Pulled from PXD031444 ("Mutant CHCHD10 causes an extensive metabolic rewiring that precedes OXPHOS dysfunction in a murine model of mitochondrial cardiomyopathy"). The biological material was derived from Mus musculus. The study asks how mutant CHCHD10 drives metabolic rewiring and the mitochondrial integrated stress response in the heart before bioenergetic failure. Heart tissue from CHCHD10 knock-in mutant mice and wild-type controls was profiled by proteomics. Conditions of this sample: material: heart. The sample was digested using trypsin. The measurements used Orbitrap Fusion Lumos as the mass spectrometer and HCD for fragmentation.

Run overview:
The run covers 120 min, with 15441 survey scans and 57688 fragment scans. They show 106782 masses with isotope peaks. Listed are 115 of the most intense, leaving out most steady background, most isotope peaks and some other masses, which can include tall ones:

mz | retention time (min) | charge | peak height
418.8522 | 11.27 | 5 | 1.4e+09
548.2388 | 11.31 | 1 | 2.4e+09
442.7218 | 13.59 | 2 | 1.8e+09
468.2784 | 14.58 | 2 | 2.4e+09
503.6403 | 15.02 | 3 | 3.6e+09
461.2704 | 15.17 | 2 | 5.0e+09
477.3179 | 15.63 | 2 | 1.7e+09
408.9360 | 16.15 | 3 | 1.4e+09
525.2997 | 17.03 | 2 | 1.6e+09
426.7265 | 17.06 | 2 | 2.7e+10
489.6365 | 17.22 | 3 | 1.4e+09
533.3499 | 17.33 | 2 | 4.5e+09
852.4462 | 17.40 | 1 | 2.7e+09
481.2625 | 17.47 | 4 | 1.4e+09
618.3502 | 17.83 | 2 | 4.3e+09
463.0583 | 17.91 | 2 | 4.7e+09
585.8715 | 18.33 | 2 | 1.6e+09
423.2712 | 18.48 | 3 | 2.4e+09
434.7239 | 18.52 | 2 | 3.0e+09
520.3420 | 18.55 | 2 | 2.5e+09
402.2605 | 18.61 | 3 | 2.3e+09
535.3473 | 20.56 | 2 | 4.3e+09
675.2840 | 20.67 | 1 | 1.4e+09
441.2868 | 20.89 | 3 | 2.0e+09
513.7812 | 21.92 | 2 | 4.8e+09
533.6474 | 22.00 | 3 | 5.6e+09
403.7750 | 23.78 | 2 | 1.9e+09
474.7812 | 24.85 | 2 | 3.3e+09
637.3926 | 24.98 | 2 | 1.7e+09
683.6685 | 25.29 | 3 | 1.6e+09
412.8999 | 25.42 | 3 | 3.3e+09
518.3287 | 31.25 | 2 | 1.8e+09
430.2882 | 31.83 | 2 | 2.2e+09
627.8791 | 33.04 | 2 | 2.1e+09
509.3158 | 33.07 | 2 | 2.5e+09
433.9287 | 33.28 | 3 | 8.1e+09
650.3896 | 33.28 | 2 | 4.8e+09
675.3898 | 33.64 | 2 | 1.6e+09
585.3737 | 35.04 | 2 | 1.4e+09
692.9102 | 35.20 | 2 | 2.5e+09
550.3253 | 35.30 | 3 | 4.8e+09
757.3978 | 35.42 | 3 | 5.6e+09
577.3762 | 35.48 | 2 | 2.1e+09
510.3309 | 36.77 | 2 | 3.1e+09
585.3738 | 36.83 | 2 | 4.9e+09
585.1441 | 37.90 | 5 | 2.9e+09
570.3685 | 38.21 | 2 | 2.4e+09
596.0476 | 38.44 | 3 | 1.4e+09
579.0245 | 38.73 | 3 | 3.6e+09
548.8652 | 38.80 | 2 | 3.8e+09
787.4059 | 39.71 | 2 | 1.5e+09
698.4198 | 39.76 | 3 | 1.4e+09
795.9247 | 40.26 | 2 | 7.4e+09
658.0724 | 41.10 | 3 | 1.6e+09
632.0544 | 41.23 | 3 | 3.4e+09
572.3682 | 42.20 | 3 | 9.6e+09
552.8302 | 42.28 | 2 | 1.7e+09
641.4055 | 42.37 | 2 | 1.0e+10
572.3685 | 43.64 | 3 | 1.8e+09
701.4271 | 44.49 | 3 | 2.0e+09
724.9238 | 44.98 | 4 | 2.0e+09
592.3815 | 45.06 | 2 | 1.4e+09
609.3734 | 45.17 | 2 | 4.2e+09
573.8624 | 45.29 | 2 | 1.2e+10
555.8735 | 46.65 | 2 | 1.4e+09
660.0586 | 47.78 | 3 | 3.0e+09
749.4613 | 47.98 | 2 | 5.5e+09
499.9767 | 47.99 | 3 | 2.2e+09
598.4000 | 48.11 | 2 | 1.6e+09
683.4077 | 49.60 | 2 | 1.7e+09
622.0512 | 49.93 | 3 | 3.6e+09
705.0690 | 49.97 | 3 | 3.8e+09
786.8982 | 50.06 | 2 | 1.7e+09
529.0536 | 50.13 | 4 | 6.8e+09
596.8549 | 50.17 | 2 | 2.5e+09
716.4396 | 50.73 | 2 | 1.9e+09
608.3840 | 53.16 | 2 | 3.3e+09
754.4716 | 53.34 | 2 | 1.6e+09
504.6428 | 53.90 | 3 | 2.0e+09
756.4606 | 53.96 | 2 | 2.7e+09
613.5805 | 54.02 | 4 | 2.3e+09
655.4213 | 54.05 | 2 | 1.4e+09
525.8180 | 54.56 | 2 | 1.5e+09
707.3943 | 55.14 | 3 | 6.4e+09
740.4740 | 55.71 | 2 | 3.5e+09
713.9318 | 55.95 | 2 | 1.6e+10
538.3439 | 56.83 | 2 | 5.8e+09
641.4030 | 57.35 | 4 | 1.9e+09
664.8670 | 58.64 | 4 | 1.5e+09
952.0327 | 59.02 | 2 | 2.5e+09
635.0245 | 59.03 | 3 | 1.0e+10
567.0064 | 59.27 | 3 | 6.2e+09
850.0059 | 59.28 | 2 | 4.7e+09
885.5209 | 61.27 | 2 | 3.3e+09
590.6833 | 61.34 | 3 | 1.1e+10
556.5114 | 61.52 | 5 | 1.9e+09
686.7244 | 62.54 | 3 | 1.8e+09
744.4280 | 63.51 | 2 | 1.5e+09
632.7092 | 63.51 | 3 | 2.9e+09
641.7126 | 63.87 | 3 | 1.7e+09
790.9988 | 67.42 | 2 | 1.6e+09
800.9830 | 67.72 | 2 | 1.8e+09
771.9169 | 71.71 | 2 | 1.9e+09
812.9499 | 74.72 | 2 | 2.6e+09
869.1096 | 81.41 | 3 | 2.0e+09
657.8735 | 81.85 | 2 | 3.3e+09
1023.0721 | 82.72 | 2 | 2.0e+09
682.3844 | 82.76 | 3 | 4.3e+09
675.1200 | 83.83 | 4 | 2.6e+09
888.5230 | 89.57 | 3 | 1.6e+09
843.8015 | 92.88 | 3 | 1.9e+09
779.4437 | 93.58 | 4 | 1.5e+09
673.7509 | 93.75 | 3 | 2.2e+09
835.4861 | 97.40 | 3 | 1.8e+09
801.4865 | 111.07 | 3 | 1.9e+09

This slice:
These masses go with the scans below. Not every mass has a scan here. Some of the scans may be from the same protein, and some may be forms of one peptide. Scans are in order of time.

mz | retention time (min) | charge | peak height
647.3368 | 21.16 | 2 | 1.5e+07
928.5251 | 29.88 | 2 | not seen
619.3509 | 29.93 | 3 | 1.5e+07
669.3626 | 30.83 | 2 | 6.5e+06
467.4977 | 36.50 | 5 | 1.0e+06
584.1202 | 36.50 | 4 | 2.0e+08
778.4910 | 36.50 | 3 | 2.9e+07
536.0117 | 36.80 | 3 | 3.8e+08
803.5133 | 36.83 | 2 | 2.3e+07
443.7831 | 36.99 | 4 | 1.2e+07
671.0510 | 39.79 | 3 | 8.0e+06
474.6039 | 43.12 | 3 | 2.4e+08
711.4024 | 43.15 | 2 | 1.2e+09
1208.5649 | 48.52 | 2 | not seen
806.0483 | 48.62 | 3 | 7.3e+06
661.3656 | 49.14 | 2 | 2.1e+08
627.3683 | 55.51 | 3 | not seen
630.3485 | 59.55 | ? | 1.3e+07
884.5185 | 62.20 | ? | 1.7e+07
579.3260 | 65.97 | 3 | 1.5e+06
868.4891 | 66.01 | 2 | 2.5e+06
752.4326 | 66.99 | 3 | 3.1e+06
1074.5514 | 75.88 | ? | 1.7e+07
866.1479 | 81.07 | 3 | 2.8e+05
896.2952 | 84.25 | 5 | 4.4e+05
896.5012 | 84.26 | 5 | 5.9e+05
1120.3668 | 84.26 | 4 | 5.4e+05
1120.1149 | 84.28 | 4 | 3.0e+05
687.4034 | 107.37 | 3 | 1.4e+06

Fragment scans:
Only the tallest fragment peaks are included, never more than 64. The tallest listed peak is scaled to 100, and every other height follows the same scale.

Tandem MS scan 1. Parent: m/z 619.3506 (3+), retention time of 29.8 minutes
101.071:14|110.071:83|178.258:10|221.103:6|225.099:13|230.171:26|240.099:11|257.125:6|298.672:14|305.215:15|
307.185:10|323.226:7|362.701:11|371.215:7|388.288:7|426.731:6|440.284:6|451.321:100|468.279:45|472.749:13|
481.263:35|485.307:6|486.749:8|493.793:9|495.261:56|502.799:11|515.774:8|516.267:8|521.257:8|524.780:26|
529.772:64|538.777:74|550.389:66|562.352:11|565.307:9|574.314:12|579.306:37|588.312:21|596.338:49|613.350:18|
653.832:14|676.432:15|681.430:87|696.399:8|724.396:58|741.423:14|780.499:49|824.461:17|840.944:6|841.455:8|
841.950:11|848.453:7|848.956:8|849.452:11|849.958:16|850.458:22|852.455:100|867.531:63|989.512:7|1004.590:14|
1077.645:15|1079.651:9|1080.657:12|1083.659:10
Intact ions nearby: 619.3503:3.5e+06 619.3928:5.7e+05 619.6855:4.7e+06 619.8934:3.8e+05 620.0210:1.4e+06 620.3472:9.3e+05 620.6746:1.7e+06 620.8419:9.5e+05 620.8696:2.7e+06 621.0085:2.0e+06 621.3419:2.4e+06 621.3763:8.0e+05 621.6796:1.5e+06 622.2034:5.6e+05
Peptide matches:
  [TMTpro]-YQQQHSVMVK[TMTpro] [0.99]
From: Peroxisomal biogenesis factor 19 (Pex19, Q8VCI5)
Ion assignments:
y1: 451.32
y2: 550.39
y3: 681.43
y4: 780.50
y5: 867.53
y6: 1004.59
y6^2+: 502.80
b1: 468.28
b2: 596.34
b3: 724.40
b4: 852.46
b5: 989.51
b5^2+: 495.26
b6^2+: 538.78
b7^2+: 588.31
b8^2+: 653.83
y6-18^2+: 493.79
b2-17: 579.31
b5-17^2+: 486.75
b6-18^2+: 529.77
a1: 440.28
a3: 696.40
a4: 824.46
prec-18^3+: 613.35
internal HS: 225.10
internal QQ: 257.13
imm Q: 101.07
imm H: 110.07
intact tag: 305.22

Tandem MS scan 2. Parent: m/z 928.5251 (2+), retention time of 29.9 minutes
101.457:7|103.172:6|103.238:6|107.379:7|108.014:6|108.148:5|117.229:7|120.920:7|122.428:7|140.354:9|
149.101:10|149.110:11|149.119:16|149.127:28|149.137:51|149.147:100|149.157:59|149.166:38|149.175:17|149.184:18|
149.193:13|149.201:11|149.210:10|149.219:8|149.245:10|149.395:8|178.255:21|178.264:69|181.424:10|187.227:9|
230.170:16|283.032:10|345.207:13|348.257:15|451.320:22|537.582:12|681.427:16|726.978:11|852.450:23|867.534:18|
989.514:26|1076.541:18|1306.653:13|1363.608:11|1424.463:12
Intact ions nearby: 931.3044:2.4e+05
The same neutral mass as scan 1, at another charge and at about the same time. Shared peaks include that scan's b4, b5, y1, y3 and y5.
Peptide matches:
  [TMTpro]-YQQQHSVMVK[TMTpro] [0.99]
From: Peroxisomal biogenesis factor 19 (Pex19, Q8VCI5)
Ion assignments:
y1: 451.32
y3: 681.43
y5: 867.53
b4: 852.45
b5: 989.51
b6: 1076.54
b8: 1306.65

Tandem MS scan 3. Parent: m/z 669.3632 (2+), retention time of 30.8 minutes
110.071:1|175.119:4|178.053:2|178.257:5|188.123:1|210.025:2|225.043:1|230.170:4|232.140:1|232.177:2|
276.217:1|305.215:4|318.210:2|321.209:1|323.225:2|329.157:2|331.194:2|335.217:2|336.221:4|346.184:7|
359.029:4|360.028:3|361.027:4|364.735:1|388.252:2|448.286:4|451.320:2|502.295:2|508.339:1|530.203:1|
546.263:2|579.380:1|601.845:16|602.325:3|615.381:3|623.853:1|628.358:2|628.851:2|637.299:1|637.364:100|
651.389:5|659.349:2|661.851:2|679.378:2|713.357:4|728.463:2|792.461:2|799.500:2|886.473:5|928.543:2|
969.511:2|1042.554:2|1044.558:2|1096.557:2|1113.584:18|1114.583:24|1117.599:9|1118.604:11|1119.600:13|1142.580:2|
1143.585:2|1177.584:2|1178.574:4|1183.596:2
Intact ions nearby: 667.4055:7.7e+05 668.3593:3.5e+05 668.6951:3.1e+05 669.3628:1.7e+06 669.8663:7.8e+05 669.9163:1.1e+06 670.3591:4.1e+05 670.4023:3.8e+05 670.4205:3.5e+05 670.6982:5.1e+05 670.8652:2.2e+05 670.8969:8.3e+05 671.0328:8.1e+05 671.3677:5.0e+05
Peptide matches:
  [TMTpro]-M[Oxidation]NLLAENGR [0.85]
  other [0.15]
From: ATP synthase peripheral stalk subunit OSCP, mitochondrial (Atp5po, Q9DB20)
Ion assignments:
y1: 175.12
y2: 232.14
y3: 346.18
y5: 546.26
y6: 659.35
y8: 886.47
b3: 679.38
b4: 792.46
y3-17: 329.16
b2-64: 502.30
b3-64: 615.38
b4-64: 728.46
b5-64: 799.50
b6-64: 928.54
prec-64^2+: 637.36
intact tag: 305.22

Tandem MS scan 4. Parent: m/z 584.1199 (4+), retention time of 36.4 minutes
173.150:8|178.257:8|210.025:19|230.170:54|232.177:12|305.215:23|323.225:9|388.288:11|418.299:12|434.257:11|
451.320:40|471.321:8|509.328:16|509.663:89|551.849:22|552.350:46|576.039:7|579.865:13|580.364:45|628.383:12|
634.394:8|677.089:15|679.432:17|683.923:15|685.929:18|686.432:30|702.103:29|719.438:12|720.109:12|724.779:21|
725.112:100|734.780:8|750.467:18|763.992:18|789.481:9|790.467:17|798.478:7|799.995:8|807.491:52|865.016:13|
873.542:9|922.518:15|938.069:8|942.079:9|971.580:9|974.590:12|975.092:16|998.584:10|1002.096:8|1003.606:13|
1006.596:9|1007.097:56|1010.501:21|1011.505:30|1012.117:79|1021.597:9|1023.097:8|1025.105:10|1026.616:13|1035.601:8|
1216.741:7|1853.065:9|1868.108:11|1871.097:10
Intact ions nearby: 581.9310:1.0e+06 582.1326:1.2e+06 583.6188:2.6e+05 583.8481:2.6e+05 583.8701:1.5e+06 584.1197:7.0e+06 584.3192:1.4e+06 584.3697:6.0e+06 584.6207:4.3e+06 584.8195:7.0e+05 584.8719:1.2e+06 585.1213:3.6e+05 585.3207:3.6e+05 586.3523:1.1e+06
Peptide matches:
  [TMTpro]-EK[TMTpro]K[TMTpro]LDQVEK[TMTpro] [0.99]
From: ATP synthase peripheral stalk subunit OSCP, mitochondrial (Atp5po, Q9DB20)
Ion assignments:
y1: 451.32
y2: 580.36
y3: 679.43
y4: 807.49
y5: 922.52
y6: 1035.60
b1: 434.26
b4^3+: 471.32
b5^2+: 763.99
b5^3+: 509.66
b6^3+: 552.35
b8^2+: 942.08
b8^3+: 628.38
y4-18: 789.48
y4-17: 790.47
prec-17^4+: 579.87
intact tag: 305.22

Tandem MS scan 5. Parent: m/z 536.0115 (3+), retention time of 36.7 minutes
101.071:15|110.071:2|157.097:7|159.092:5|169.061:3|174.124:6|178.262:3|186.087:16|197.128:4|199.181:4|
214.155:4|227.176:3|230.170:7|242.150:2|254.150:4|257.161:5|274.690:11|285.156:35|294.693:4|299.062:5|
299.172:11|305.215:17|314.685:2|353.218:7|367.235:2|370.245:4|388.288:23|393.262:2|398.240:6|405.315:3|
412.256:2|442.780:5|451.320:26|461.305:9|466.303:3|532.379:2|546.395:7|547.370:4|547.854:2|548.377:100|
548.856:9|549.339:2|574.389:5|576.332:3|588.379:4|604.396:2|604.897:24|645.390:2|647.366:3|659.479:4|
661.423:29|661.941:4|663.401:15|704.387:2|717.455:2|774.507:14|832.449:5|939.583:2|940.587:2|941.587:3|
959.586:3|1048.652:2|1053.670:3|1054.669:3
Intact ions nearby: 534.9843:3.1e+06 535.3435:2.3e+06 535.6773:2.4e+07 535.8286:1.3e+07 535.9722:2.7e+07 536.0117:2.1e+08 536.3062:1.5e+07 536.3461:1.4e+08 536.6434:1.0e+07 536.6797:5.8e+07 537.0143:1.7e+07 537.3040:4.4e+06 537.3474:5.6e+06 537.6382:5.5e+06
Peptide matches:
  VGQLLK[TMTpro]DPK[TMTpro] [0.99]
From: ATP synthase peripheral stalk subunit OSCP, mitochondrial (Atp5po, Q9DB20)
Ion assignments:
y1: 451.32
y2: 548.38
y2^2+: 274.69
y3: 663.40
y5^2+: 604.90
b2: 157.10
b3: 285.16
b4: 398.24
y3-18: 645.39
a3: 257.16
a4: 370.25
internal GQ: 186.09
internal LL-28: 199.18
internal QL-28: 214.16
internal LL: 227.18
internal QL: 242.15
internal GQL: 299.17
internal GQLL: 412.26
internal LK[TMTpro]: 546.40
internal LLK[TMTpro]: 659.48
internal LK[TMTpro]D: 661.42
internal LLK[TMTpro]D: 774.51
imm Q: 101.07
intact tag: 305.22

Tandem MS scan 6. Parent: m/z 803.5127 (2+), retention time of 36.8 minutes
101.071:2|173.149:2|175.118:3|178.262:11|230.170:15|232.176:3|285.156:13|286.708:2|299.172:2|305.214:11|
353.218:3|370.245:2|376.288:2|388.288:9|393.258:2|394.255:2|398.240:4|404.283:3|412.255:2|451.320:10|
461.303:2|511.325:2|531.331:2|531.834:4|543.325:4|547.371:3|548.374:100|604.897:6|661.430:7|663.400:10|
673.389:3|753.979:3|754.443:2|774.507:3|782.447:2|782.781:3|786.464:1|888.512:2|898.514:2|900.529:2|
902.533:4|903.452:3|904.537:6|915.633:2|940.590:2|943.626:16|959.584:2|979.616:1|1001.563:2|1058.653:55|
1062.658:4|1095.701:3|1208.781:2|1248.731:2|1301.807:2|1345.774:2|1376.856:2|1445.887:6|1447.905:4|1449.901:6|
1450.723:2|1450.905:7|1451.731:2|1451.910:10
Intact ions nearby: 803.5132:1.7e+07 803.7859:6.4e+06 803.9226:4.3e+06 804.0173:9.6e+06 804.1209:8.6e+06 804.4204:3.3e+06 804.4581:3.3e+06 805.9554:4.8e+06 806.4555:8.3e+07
The same neutral mass as scan 5, at another charge and at about the same time. The peaks in common include that scan's b3, b4, y1, y2, y3 and y5^2+.
Peptide matches:
  VGQLLK[TMTpro]DPK[TMTpro] [0.99]
From: ATP synthase peripheral stalk subunit OSCP, mitochondrial (Atp5po, Q9DB20)
Ion assignments:
y1: 451.32
y2: 548.37
y3: 663.40
y4: 1095.70
y5: 1208.78
y5^2+: 604.90
y8^2+: 753.98
b3: 285.16
b4: 398.24
b5: 511.33
b6: 943.63
b7: 1058.65
a4: 370.25
a6: 915.63
internal GQL: 299.17
internal GQLL: 412.26
internal LLK[TMTpro]D: 774.51
imm Q: 101.07
intact tag: 305.21

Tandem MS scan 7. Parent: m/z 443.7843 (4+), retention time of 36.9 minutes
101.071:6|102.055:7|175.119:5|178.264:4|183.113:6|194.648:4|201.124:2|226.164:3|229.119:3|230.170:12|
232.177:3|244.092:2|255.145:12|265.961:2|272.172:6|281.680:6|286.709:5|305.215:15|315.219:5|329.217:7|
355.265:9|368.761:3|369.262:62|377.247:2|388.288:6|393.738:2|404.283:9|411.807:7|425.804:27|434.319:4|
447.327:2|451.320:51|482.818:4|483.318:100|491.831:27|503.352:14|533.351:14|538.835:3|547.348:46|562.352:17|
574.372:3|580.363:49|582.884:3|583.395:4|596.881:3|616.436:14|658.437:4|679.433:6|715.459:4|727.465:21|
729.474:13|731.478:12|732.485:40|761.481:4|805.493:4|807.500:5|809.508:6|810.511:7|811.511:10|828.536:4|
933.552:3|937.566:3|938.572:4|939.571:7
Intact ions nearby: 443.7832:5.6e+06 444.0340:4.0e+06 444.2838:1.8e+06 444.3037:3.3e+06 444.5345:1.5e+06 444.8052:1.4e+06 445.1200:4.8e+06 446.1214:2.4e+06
Relative to scan 4, this peptide measures about 561.34 Da lighter. Recurring here: scan 4's y1, y2 and y3. Shifted by that mass, divided by the ion's charge: that scan's b5^2+ to 483.32 (b3^2+ here).
Peptide matches:
  [TMTpro]-K[TMTpro]LDQVEK[TMTpro] [0.99]
From: ATP synthase peripheral stalk subunit OSCP, mitochondrial (Atp5po, Q9DB20)
Ion assignments:
y1: 451.32
y1^2+: 226.16
y2: 580.36
y3: 679.43
b1^2+: 369.26
b2^2+: 425.80
b3^2+: 483.32
b4^2+: 547.35
b5^2+: 596.88
y2-18: 562.35
y2-18^2+: 281.68
b4-17^2+: 538.84
internal LD-28: 201.12
internal LD: 229.12
internal DQ: 244.09
imm Q: 101.07
imm E: 102.06
intact tag: 305.22

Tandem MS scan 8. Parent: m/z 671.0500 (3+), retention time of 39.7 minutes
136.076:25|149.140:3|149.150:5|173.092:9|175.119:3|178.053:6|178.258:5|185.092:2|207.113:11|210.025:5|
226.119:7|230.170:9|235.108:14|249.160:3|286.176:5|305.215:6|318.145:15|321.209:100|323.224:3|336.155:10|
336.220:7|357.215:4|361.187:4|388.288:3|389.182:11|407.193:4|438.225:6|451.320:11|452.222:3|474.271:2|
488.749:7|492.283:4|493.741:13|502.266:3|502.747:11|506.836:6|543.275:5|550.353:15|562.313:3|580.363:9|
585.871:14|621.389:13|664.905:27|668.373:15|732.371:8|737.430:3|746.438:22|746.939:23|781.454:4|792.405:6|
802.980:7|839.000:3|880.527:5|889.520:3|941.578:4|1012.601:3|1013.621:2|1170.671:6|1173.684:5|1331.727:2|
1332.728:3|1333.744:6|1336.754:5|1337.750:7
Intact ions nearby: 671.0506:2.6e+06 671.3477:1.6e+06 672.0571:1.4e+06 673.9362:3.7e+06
Peptide matches:
  YATALYSAASK[TMTpro]EK[TMTpro] [0.99]
From: ATP synthase peripheral stalk subunit OSCP, mitochondrial (Atp5po, Q9DB20)
Ion assignments:
y1: 451.32
y2: 580.36
y3^2+: 506.84
y4^2+: 550.35
y5^2+: 585.87
y6^2+: 621.39
y7^2+: 664.91
y8^2+: 746.44
y9^2+: 802.98
b2: 235.11
b3: 336.16
b4: 407.19
y8-18^2+: 737.43
b3-18: 318.15
b4-18: 389.18
b5-18: 502.27
a2: 207.11
internal TAL: 286.18
internal ATAL: 357.22
imm Y: 136.08
intact tag: 305.22
y8^2+ isotope: 746.94

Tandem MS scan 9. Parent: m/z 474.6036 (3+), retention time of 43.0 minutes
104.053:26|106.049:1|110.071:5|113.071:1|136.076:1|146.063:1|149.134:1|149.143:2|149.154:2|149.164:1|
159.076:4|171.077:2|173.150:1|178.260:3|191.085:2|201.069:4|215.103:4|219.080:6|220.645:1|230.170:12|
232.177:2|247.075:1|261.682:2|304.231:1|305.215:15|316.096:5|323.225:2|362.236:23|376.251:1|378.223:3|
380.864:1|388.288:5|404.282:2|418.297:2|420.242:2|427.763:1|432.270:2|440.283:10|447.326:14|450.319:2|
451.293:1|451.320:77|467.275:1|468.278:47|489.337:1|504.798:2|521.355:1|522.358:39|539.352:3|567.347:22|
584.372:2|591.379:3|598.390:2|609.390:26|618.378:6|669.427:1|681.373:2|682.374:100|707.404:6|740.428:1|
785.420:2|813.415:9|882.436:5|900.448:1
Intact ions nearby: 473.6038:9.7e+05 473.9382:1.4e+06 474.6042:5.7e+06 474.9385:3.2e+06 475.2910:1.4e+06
Peptide matches:
  [TMTpro]-YVDMSAK[TMTpro] [0.99]
From: ATP synthase peripheral stalk subunit OSCP, mitochondrial (Atp5po, Q9DB20)
Ion assignments:
y1: 451.32
y2: 522.36
y2^2+: 261.68
y3: 609.39
y4: 740.43
b1: 468.28
b2: 567.35
b3: 682.37
b4: 813.42
b5: 900.45
y3-18: 591.38
b5-18: 882.44
a1: 440.28
a2: 539.35
a4: 785.42
internal SA: 159.08
internal MS-28: 191.09
internal MS-18: 201.07
internal VD: 215.10
internal MS: 219.08
internal DM: 247.08
imm M: 104.05
imm Y: 136.08
intact tag: 305.22

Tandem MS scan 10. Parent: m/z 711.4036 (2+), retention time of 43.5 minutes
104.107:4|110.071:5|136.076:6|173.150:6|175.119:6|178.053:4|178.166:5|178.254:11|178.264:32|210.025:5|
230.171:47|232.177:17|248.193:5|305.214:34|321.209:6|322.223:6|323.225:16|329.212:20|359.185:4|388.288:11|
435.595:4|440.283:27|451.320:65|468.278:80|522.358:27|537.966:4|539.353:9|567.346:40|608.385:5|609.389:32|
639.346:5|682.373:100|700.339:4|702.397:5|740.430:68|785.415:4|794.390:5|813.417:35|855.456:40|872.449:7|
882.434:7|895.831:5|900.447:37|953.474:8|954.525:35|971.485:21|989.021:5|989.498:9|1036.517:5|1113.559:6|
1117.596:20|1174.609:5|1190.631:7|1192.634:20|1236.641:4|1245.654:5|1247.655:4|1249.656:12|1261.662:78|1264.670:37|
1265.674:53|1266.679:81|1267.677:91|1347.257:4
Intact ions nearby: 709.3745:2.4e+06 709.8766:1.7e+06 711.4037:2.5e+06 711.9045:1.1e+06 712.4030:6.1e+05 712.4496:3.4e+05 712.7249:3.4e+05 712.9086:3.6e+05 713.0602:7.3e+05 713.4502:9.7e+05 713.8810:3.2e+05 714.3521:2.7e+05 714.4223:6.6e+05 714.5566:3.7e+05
The same neutral mass as scan 9, at another charge. Recurring here: that scan's b2, b3, b4, b5, y1, y2, y3 and y4.
Peptide matches:
  [TMTpro]-YVDMSAK[TMTpro] [0.99]
From: ATP synthase peripheral stalk subunit OSCP, mitochondrial (Atp5po, Q9DB20)
Ion assignments:
y1: 451.32
y2: 522.36
y3: 609.39
y4: 740.43
y5: 855.46
y6: 954.53
b1: 468.28
b2: 567.35
b3: 682.37
b4: 813.42
b5: 900.45
b6: 971.49
b5-18: 882.43
b6-18: 953.47
a1: 440.28
a2: 539.35
a4: 785.42
a5: 872.45
prec-18^2+: 702.40
imm Y: 136.08
intact tag: 305.21

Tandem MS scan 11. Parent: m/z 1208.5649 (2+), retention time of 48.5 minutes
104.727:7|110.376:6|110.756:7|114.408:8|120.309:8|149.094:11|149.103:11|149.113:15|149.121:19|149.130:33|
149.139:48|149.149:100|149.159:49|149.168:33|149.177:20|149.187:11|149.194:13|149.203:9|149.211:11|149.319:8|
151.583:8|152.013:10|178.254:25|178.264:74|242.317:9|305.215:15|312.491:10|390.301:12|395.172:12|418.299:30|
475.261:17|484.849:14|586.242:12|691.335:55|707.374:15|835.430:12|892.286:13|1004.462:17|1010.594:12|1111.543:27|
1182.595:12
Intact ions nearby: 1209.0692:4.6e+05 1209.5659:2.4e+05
Peptide matches:
  [TMTpro]-IC[Carbamidomethyl]EQFEAETPTDSEATQR [0.90]
From: Peroxisomal biogenesis factor 19 (Pex19, Q8VCI5)
Ion assignments:
y4: 475.26
y6: 691.34
y9: 1004.46
b1: 418.30
b3: 707.37
b4: 835.43
b6: 1111.54
b7: 1182.60
a1: 390.30
intact tag: 305.22

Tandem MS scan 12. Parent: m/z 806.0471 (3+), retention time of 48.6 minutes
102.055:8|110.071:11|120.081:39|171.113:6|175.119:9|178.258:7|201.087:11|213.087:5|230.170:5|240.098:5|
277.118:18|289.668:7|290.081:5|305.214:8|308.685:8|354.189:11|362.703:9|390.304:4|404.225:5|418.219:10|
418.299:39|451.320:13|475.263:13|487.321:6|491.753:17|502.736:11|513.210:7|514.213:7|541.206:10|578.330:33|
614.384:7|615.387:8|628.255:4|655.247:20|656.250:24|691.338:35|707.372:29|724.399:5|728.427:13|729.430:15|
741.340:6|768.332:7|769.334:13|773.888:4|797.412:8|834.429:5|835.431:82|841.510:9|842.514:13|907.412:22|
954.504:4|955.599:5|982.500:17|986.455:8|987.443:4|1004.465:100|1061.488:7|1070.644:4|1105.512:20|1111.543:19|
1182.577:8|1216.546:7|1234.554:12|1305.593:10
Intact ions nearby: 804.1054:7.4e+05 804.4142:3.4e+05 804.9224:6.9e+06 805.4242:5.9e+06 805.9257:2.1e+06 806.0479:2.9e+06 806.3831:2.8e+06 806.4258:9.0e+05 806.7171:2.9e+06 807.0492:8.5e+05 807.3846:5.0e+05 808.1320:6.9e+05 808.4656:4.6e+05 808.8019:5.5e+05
The same neutral mass as scan 11, at another charge and at about the same time. The peaks in common include scan 11's b1, b3, b4, b6, b7, y4, y6 and y9.
Peptide matches:
  [TMTpro]-IC[Carbamidomethyl]EQFEAETPTDSEATQR [0.99]
From: Peroxisomal biogenesis factor 19 (Pex19, Q8VCI5)
Ion assignments:
y1: 175.12
y3: 404.23
y4: 475.26
y6: 691.34
y8: 907.41
y9: 1004.47
y9^2+: 502.74
y10: 1105.51
y11: 1234.55
y12: 1305.59
b1: 418.30
b2: 578.33
b3: 707.37
b4: 835.43
b5: 982.50
b6: 1111.54
b7: 1182.58
y9-18: 986.46
y9-17: 987.44
y11-18: 1216.55
a1: 390.30
a5: 954.50
internal EA: 201.09
internal FE: 277.12
internal C[Carbamidomethyl]E: 290.08
imm E: 102.06
imm F: 120.08
intact tag: 305.21

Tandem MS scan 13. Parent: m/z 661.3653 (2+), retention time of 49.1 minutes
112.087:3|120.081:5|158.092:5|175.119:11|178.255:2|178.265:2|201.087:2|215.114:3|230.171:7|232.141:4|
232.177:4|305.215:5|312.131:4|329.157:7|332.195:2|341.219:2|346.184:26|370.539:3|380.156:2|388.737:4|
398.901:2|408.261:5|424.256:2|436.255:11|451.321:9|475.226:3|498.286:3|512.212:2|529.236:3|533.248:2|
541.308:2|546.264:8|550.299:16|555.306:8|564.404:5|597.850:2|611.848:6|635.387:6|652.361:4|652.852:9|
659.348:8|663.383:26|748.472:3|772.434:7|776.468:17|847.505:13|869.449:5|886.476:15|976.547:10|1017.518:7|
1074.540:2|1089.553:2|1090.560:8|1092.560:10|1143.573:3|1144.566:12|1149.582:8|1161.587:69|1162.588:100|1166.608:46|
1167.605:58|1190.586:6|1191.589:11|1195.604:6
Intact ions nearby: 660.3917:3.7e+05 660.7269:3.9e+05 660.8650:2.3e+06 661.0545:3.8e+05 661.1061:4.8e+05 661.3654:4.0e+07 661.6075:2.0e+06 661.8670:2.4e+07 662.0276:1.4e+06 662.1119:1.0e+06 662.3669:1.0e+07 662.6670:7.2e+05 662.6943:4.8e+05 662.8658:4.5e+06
Compared with scan 3, the neutral mass is about 16.00 Da lighter. The peaks in common include that scan's y1, y2, y3, y5, y6 and y8. Moved by the same mass: scan 3's b3 to 663.38, b4 to 776.47.
Peptide matches:
  [TMTpro]-MNLLAENGR [0.99]
From: ATP synthase peripheral stalk subunit OSCP, mitochondrial (Atp5po, Q9DB20)
Ion assignments:
y1: 175.12
y2: 232.14
y3: 346.18
y4: 475.23
y5: 546.26
y6: 659.35
y7: 772.43
y8: 886.48
b1: 436.26
b2: 550.30
b3: 663.38
b4: 776.47
b5: 847.51
b6: 976.55
y1-17: 158.09
y2-17: 215.11
y3-17: 329.16
y5-17: 529.24
y8-17: 869.45
a1: 408.26
a3: 635.39
a4: 748.47
prec-18^2+: 652.36
prec-17^2+: 652.85
internal NLL: 341.22
imm R-17: 112.09
intact tag: 305.22

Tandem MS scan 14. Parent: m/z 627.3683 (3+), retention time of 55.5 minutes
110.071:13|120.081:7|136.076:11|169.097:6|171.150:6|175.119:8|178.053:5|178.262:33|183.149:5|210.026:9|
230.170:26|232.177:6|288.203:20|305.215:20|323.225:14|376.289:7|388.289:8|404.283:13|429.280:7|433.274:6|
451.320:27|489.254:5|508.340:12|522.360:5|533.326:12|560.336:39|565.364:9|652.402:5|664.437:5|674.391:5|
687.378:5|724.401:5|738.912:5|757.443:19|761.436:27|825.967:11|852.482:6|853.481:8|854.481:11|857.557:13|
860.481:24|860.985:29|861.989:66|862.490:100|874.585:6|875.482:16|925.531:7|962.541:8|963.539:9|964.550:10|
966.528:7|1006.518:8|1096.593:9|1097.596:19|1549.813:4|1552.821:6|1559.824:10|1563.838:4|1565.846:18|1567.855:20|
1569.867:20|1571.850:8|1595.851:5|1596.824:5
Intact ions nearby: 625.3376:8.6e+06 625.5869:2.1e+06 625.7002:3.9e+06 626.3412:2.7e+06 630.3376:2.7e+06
Peptide matches:
  [TMTpro]-VELDNMPLRGK[TMTpro] [0.99]
From: Non-POU domain-containing octamer-binding protein (Nono, Q99K48)
Ion assignments:
y1: 451.32
y2: 508.34
y3: 664.44
y5: 874.59
y7^2+: 560.34
y9^2+: 674.39
y10^2+: 738.91
b1: 404.28
b2: 533.33
b4: 761.44
b5: 875.48
b6: 1006.52
y5-17: 857.56
y5-17^2+: 429.28
a1: 376.29
intact tag: 305.22

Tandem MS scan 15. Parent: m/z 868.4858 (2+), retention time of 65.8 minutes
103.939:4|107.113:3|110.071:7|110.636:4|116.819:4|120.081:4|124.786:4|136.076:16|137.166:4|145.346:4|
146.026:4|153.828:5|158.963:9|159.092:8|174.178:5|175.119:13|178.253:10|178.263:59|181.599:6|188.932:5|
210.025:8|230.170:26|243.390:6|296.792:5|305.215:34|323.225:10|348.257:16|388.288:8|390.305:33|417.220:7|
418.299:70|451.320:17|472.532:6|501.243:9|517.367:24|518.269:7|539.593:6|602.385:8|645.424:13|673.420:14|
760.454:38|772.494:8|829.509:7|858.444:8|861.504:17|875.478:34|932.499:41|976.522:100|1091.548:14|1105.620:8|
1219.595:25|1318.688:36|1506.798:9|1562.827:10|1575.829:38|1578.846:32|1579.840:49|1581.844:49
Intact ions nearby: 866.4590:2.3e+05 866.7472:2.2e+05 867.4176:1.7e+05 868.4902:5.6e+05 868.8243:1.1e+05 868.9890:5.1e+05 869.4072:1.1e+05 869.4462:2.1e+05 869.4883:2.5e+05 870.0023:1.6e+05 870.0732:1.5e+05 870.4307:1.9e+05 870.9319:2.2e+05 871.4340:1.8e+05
Peptide matches:
  [TMTpro]-LVQDTPFLTGQGR [0.99]
From: Caspase recruitment domain-containing protein 19 (Card19, Q9D1I2)
Ion assignments:
y1: 175.12
y4: 417.22
y5: 518.27
y8: 875.48
y9: 976.52
y10: 1091.55
y11: 1219.60
y12: 1318.69
b1: 418.30
b2: 517.37
b3: 645.42
b4: 760.45
b5: 861.50
b7: 1105.62
y5-17: 501.24
y8-17: 858.44
a1: 390.31
imm F: 120.08
intact tag: 305.22

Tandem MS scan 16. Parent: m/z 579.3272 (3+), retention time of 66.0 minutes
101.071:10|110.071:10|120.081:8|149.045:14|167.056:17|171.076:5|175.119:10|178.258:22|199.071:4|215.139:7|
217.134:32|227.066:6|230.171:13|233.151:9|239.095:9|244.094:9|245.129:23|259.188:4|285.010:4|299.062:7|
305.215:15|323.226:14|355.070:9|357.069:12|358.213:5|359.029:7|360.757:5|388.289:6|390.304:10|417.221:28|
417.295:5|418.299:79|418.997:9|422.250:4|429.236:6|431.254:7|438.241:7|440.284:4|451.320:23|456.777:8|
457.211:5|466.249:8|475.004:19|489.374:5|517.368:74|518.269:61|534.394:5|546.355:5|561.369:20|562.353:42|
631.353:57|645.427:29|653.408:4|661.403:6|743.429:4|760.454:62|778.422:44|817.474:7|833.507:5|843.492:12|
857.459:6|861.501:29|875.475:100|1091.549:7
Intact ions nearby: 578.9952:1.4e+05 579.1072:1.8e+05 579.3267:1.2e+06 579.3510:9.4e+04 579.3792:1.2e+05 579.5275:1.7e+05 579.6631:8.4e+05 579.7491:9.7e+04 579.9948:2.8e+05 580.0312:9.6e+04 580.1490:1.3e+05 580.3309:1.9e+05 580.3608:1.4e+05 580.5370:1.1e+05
The same neutral mass as scan 15, in a different charge state and at about the same time. The peaks in common include scan 15's b3, b4, b5, y1, y4, y5, y8 and y10.
Peptide matches:
  [TMTpro]-LVQDTPFLTGQGR [0.99]
From: Caspase recruitment domain-containing protein 19 (Card19, Q9D1I2)
Ion assignments:
y1: 175.12
y4: 417.22
y5: 518.27
y6: 631.35
y7: 778.42
y8: 875.48
y8^2+: 438.24
y10: 1091.55
b1: 418.30
b2: 517.37
b3: 645.43
b4: 760.45
b5: 861.50
y8-18: 857.46
y8-18^2+: 429.24
b4-17: 743.43
b5-18: 843.49
a1: 390.30
a2: 489.37
a5: 833.51
internal LT: 215.14
internal PF-28: 217.13
internal QD: 244.09
internal PF: 245.13
internal PFL: 358.21
imm Q: 101.07
imm F: 120.08
intact tag: 305.22

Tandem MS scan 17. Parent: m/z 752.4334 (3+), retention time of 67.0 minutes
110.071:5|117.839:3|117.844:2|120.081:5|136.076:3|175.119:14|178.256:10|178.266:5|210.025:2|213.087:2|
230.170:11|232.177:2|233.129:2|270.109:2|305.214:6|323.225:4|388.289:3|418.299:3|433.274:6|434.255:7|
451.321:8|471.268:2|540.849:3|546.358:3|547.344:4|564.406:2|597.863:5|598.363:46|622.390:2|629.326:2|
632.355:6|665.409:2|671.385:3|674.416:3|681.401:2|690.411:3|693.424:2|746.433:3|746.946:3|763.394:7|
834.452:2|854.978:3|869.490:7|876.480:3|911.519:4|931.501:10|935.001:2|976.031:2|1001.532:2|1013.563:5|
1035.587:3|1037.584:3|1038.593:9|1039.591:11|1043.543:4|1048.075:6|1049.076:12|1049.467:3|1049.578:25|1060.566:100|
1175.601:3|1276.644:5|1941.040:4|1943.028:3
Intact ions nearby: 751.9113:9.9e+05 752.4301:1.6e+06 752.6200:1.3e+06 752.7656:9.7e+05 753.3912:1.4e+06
Peptide matches:
  [TMTpro]-EIK[TMTpro]TDPSIMGGMIVR [0.99]
From: ATP synthase peripheral stalk subunit OSCP, mitochondrial (Atp5po, Q9DB20)
Ion assignments:
y1: 175.12
y6: 632.36
y7: 763.39
y8: 876.48
y10: 1060.57
y11: 1175.60
y12: 1276.64
y13^2+: 854.98
y14^2+: 911.52
b1: 434.26
b2: 547.34
b4^2+: 540.85
b5^2+: 598.36
b7^2+: 690.41
b8^2+: 746.95
b11^2+: 869.49
b12^2+: 935.00
y10-17: 1043.54
b7-18^2+: 681.40
prec-18^3+: 746.43
internal DP: 213.09
intact tag: 305.21

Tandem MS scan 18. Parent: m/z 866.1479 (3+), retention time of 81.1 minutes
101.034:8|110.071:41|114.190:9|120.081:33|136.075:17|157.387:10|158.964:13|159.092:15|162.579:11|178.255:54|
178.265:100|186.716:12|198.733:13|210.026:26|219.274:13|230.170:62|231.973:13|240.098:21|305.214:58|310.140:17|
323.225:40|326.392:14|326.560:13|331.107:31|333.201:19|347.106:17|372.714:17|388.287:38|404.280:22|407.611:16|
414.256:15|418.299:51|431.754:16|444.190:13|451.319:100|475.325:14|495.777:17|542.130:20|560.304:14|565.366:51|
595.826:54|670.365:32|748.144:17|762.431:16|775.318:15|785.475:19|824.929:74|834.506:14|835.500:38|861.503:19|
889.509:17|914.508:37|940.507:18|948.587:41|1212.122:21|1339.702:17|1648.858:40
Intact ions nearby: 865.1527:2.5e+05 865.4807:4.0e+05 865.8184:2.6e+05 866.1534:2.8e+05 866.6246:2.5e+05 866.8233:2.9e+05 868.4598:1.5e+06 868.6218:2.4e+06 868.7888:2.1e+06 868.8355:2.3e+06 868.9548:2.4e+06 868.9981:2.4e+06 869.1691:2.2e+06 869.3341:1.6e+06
Peptide matches:
  [TMTpro]-LFVGNLPPDITEEEMRK[TMTpro] [0.90]
From: Non-POU domain-containing octamer-binding protein (Nono, Q99K48)
Ion assignments:
y1: 451.32
y8^2+: 670.37
y11: 1648.86
y11^2+: 824.93
b1: 418.30
b2: 565.37
b5: 835.50
b6: 948.59
internal PPD: 310.14
imm F: 120.08
intact tag: 305.21

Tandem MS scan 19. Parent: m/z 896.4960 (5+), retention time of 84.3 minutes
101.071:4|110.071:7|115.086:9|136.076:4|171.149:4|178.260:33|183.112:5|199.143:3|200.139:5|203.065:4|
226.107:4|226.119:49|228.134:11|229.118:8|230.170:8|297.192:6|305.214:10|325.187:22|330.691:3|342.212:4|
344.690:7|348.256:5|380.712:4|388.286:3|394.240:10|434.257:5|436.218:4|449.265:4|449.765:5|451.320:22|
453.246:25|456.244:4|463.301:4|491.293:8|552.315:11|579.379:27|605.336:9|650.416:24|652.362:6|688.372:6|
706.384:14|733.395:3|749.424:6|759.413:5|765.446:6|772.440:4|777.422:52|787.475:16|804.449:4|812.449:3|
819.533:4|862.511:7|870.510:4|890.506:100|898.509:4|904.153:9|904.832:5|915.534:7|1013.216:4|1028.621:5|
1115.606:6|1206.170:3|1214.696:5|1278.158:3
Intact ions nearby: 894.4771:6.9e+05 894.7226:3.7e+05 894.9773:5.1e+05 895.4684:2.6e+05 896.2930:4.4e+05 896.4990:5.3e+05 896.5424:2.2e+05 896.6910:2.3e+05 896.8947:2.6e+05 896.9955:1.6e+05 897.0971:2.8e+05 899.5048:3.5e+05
Peptide matches:
  [TMTpro]-WNTALPQVQVVEVGQDGGTYDK[TMTpro]DNLLIQHAGAK[TMTpro] selected as M+1 [0.85]
  other [0.15]
From: Rho guanine nucleotide exchange factor 10-like protein (Arhgef10l, A2AWP8)
Ion assignments:
y1: 451.32
y3: 579.38
y4: 650.42
y5: 787.48
y5^2+: 394.24
y6: 915.53
y7: 1028.62
b1: 491.29
b2: 605.34
b3: 706.38
b4: 777.42
b5: 890.51
b8: 1214.70
y6-17: 898.51
b3-18: 688.37
b4-18: 759.41
a1: 463.30
a4: 749.42
a5: 862.51
internal VV-28: 171.15
internal VV: 199.14
internal QV-28: 200.14
internal PQ: 226.12
internal QV: 228.13
internal VE: 229.12
internal PQV: 325.19
internal PQVQ: 453.25
internal QVVE: 456.24
internal PQVQV: 552.32
internal TYDK[TMTpro]: 812.45
imm Q: 101.07
imm H: 110.07
imm Y: 136.08
intact tag: 305.21

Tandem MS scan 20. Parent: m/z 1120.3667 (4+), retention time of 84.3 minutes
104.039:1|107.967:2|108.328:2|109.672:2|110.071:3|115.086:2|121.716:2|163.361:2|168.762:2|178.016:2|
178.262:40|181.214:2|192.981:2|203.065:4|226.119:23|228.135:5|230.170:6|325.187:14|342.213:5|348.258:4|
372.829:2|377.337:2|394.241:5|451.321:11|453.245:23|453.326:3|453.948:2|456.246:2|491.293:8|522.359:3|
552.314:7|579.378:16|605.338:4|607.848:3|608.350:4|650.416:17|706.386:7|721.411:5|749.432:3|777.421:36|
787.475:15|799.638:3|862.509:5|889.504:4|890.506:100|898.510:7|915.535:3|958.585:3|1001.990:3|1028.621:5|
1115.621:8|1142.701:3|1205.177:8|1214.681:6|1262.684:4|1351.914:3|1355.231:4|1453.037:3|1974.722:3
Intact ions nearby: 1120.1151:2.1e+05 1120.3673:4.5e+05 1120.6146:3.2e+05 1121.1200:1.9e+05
Peptide matches:
  [TMTpro]-WNTALPQVQVVEVGQDGGTYDK[TMTpro]DNLLIQHAGAK[TMTpro] selected as M+1 [0.99]
From: Rho guanine nucleotide exchange factor 10-like protein (Arhgef10l, A2AWP8)
Ion assignments:
y1: 451.32
y2: 522.36
y3: 579.38
y4: 650.42
y5: 787.48
y5^2+: 394.24
y6: 915.54
y7: 1028.62
y12^2+: 958.59
y17^2+: 1205.18
y18^2+: 1262.68
y20^2+: 1355.23
b1: 491.29
b2: 605.34
b3: 706.39
b4: 777.42
b5: 890.51
b7: 1115.62
b8: 1214.68
y6-17: 898.51
a4: 749.43
a5: 862.51
internal PQ: 226.12
internal QV: 228.14
internal PQV: 325.19
internal PQVQ: 453.25
internal QVVE: 456.25
internal PQVQV: 552.31
imm H: 110.07

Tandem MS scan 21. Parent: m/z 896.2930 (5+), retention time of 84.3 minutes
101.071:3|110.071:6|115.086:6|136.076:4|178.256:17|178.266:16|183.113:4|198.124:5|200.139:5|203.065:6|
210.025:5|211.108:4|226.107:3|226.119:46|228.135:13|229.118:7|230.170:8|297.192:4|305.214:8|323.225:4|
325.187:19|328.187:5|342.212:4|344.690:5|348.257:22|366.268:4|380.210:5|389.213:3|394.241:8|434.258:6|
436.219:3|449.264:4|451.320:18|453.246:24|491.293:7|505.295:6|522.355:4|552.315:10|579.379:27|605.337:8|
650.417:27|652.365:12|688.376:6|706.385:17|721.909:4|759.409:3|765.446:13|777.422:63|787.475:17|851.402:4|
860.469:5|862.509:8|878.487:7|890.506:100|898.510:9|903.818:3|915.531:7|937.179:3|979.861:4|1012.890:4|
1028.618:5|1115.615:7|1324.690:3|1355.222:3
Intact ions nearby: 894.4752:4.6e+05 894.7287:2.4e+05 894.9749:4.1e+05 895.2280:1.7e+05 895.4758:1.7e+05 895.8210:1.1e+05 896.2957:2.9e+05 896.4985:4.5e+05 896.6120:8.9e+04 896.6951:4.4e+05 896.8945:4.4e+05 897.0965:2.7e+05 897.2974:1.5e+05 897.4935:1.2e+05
Peptide matches:
  [TMTpro]-WNTALPQVQVVEVGQDGGTYDK[TMTpro]DNLLIQHAGAK[TMTpro] [0.99]
From: Rho guanine nucleotide exchange factor 10-like protein (Arhgef10l, A2AWP8)
Ion assignments:
y1: 451.32
y2: 522.36
y3: 579.38
y4: 650.42
y5: 787.48
y5^2+: 394.24
y6: 915.53
y7: 1028.62
y20^2+: 1355.22
y20^3+: 903.82
y22^3+: 979.86
b1: 491.29
b2: 605.34
b3: 706.39
b4: 777.42
b5: 890.51
b7: 1115.62
y6-17: 898.51
b3-18: 688.38
b4-18: 759.41
a5: 862.51
internal PQ-28: 198.12
internal QV-28: 200.14
internal VE-18: 211.11
internal PQ: 226.12
internal QV: 228.14
internal VE: 229.12
internal PQV: 325.19
internal VVE: 328.19
internal PQVQ: 453.25
internal PQVQV: 552.32
imm Q: 101.07
imm H: 110.07
imm Y: 136.08
intact tag: 305.21

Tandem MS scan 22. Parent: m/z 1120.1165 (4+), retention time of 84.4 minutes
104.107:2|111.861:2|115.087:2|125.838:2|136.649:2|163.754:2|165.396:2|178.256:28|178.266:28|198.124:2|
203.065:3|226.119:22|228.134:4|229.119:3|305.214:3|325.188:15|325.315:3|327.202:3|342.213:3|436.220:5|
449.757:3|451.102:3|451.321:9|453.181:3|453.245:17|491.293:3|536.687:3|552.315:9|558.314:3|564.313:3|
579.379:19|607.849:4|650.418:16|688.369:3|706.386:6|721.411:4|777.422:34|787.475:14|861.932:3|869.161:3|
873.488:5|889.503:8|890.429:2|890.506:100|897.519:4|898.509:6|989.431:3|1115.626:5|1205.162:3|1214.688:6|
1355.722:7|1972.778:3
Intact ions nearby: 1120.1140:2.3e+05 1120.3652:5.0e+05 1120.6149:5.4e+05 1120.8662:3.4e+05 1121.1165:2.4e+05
The same neutral mass as scan 21, in a different charge state and at about the same time. Recurring here: scan 21's b3, b4, b5, b7, y1, y3, y4 and y5.
Peptide matches:
  [TMTpro]-WNTALPQVQVVEVGQDGGTYDK[TMTpro]DNLLIQHAGAK[TMTpro] [0.90]
From: Rho guanine nucleotide exchange factor 10-like protein (Arhgef10l, A2AWP8)
Ion assignments:
y1: 451.32
y3: 579.38
y4: 650.42
y5: 787.48
b1: 491.29
b3: 706.39
b4: 777.42
b5: 890.51
b7: 1115.63
b8: 1214.69
y6-17: 898.51
y6-17^2+: 449.76
b3-18: 688.37
b5-17: 873.49
internal PQ-28: 198.12
internal PQ: 226.12
internal QV: 228.13
internal VE: 229.12
internal PQV: 325.19
internal VQV: 327.20
internal PQVQ: 453.25
internal PQVQV: 552.32
intact tag: 305.21

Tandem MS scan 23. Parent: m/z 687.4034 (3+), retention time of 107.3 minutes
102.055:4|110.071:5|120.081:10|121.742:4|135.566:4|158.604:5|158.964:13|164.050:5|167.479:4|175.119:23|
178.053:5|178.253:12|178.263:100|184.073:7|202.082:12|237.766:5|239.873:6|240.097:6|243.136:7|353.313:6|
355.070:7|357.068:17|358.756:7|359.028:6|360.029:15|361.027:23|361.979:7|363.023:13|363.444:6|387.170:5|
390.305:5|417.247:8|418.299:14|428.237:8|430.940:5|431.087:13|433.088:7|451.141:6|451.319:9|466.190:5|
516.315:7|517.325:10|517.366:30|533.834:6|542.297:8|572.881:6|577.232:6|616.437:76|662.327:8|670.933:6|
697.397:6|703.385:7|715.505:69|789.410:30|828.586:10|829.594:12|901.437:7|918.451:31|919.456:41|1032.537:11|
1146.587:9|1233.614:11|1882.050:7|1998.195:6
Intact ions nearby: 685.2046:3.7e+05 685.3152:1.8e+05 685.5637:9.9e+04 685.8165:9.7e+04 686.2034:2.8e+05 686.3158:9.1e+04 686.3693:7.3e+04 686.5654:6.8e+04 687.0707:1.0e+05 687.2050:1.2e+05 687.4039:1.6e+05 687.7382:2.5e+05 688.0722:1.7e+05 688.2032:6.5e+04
Peptide matches:
  [TMTpro]-LVVVISNIESGEVLER [0.99]
From: Mitotic spindle assembly checkpoint protein MAD2A (Mad2l1, Q9Z1B5)
Ion assignments:
y1: 175.12
y3: 417.25
y4: 516.32
y7: 789.41
y8: 918.45
b1: 418.30
b2: 517.37
b3: 616.44
b4: 715.51
b5: 828.59
a1: 390.31
imm E: 102.06

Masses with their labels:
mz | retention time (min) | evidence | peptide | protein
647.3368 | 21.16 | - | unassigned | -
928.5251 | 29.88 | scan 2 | [TMTpro]-YQQQHSVMVK[TMTpro] | Pex19
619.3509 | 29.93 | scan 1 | [TMTpro]-YQQQHSVMVK[TMTpro] | Pex19
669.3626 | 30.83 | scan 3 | [TMTpro]-M[Oxidation]NLLAENGR | Atp5po
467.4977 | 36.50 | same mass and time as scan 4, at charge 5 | [TMTpro]-EK[TMTpro]K[TMTpro]LDQVEK[TMTpro] | Atp5po
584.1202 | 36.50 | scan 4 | [TMTpro]-EK[TMTpro]K[TMTpro]LDQVEK[TMTpro] | Atp5po
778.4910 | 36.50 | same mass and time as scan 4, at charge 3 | [TMTpro]-EK[TMTpro]K[TMTpro]LDQVEK[TMTpro] | Atp5po
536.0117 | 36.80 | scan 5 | VGQLLK[TMTpro]DPK[TMTpro] | Atp5po
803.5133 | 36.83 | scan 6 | VGQLLK[TMTpro]DPK[TMTpro] | Atp5po
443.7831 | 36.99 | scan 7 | [TMTpro]-K[TMTpro]LDQVEK[TMTpro] | Atp5po
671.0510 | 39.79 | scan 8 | YATALYSAASK[TMTpro]EK[TMTpro] | Atp5po
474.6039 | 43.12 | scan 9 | [TMTpro]-YVDMSAK[TMTpro] | Atp5po
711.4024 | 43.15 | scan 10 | [TMTpro]-YVDMSAK[TMTpro] | Atp5po
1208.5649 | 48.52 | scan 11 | [TMTpro]-IC[Carbamidomethyl]EQFEAETPTDSEATQR | Pex19
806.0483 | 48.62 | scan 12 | [TMTpro]-IC[Carbamidomethyl]EQFEAETPTDSEATQR | Pex19
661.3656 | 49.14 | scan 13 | [TMTpro]-MNLLAENGR | Atp5po
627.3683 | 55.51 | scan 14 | [TMTpro]-VELDNMPLRGK[TMTpro] | Nono
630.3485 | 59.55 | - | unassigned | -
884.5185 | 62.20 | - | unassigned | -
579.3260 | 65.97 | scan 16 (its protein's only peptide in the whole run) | [TMTpro]-LVQDTPFLTGQGR | Card19 (rests on one peptide)
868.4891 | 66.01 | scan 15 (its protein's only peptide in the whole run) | [TMTpro]-LVQDTPFLTGQGR | Card19 (rests on one peptide)
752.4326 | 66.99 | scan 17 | [TMTpro]-EIK[TMTpro]TDPSIMGGMIVR | Atp5po
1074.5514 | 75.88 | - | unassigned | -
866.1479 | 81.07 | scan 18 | [TMTpro]-LFVGNLPPDITEEEMRK[TMTpro] | Nono
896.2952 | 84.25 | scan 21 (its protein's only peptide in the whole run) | [TMTpro]-WNTALPQVQVVEVGQDGGTYDK[TMTpro]DNLLIQHAGAK[TMTpro] | Arhgef10l (rests on one peptide)
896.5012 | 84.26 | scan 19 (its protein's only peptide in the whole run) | [TMTpro]-WNTALPQVQVVEVGQDGGTYDK[TMTpro]DNLLIQHAGAK[TMTpro] selected as M+1 | Arhgef10l (rests on one peptide)
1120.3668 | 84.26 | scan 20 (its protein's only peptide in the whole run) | [TMTpro]-WNTALPQVQVVEVGQDGGTYDK[TMTpro]DNLLIQHAGAK[TMTpro] selected as M+1 | Arhgef10l (rests on one peptide)
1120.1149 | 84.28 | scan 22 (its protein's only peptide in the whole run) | [TMTpro]-WNTALPQVQVVEVGQDGGTYDK[TMTpro]DNLLIQHAGAK[TMTpro] | Arhgef10l (rests on one peptide)
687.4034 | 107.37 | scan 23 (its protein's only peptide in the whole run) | [TMTpro]-LVVVISNIESGEVLER | Mad2l1 (rests on one peptide)

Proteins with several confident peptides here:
- Scans 1, 2, 11 and 12: 2 peptides of Peroxisomal biogenesis factor 19 (Pex19, Q8VCI5). These scans cover residues 218-245 of its 299 residues.
- Scans 3, 4, 5, 6, 7, 8, 9, 10, 13 and 17: 7 peptides of ATP synthase peripheral stalk subunit OSCP, mitochondrial (Atp5po, Q9DB20). These scans cover residues 41-60, 65-73, 109-117, 174-188 and 193-199 of its 213 residues.
- Scans 14 and 18: 2 peptides of Non-POU domain-containing octamer-binding protein (Nono, Q99K48). These scans cover residues 78-94 and 129-139 of its 473 residues.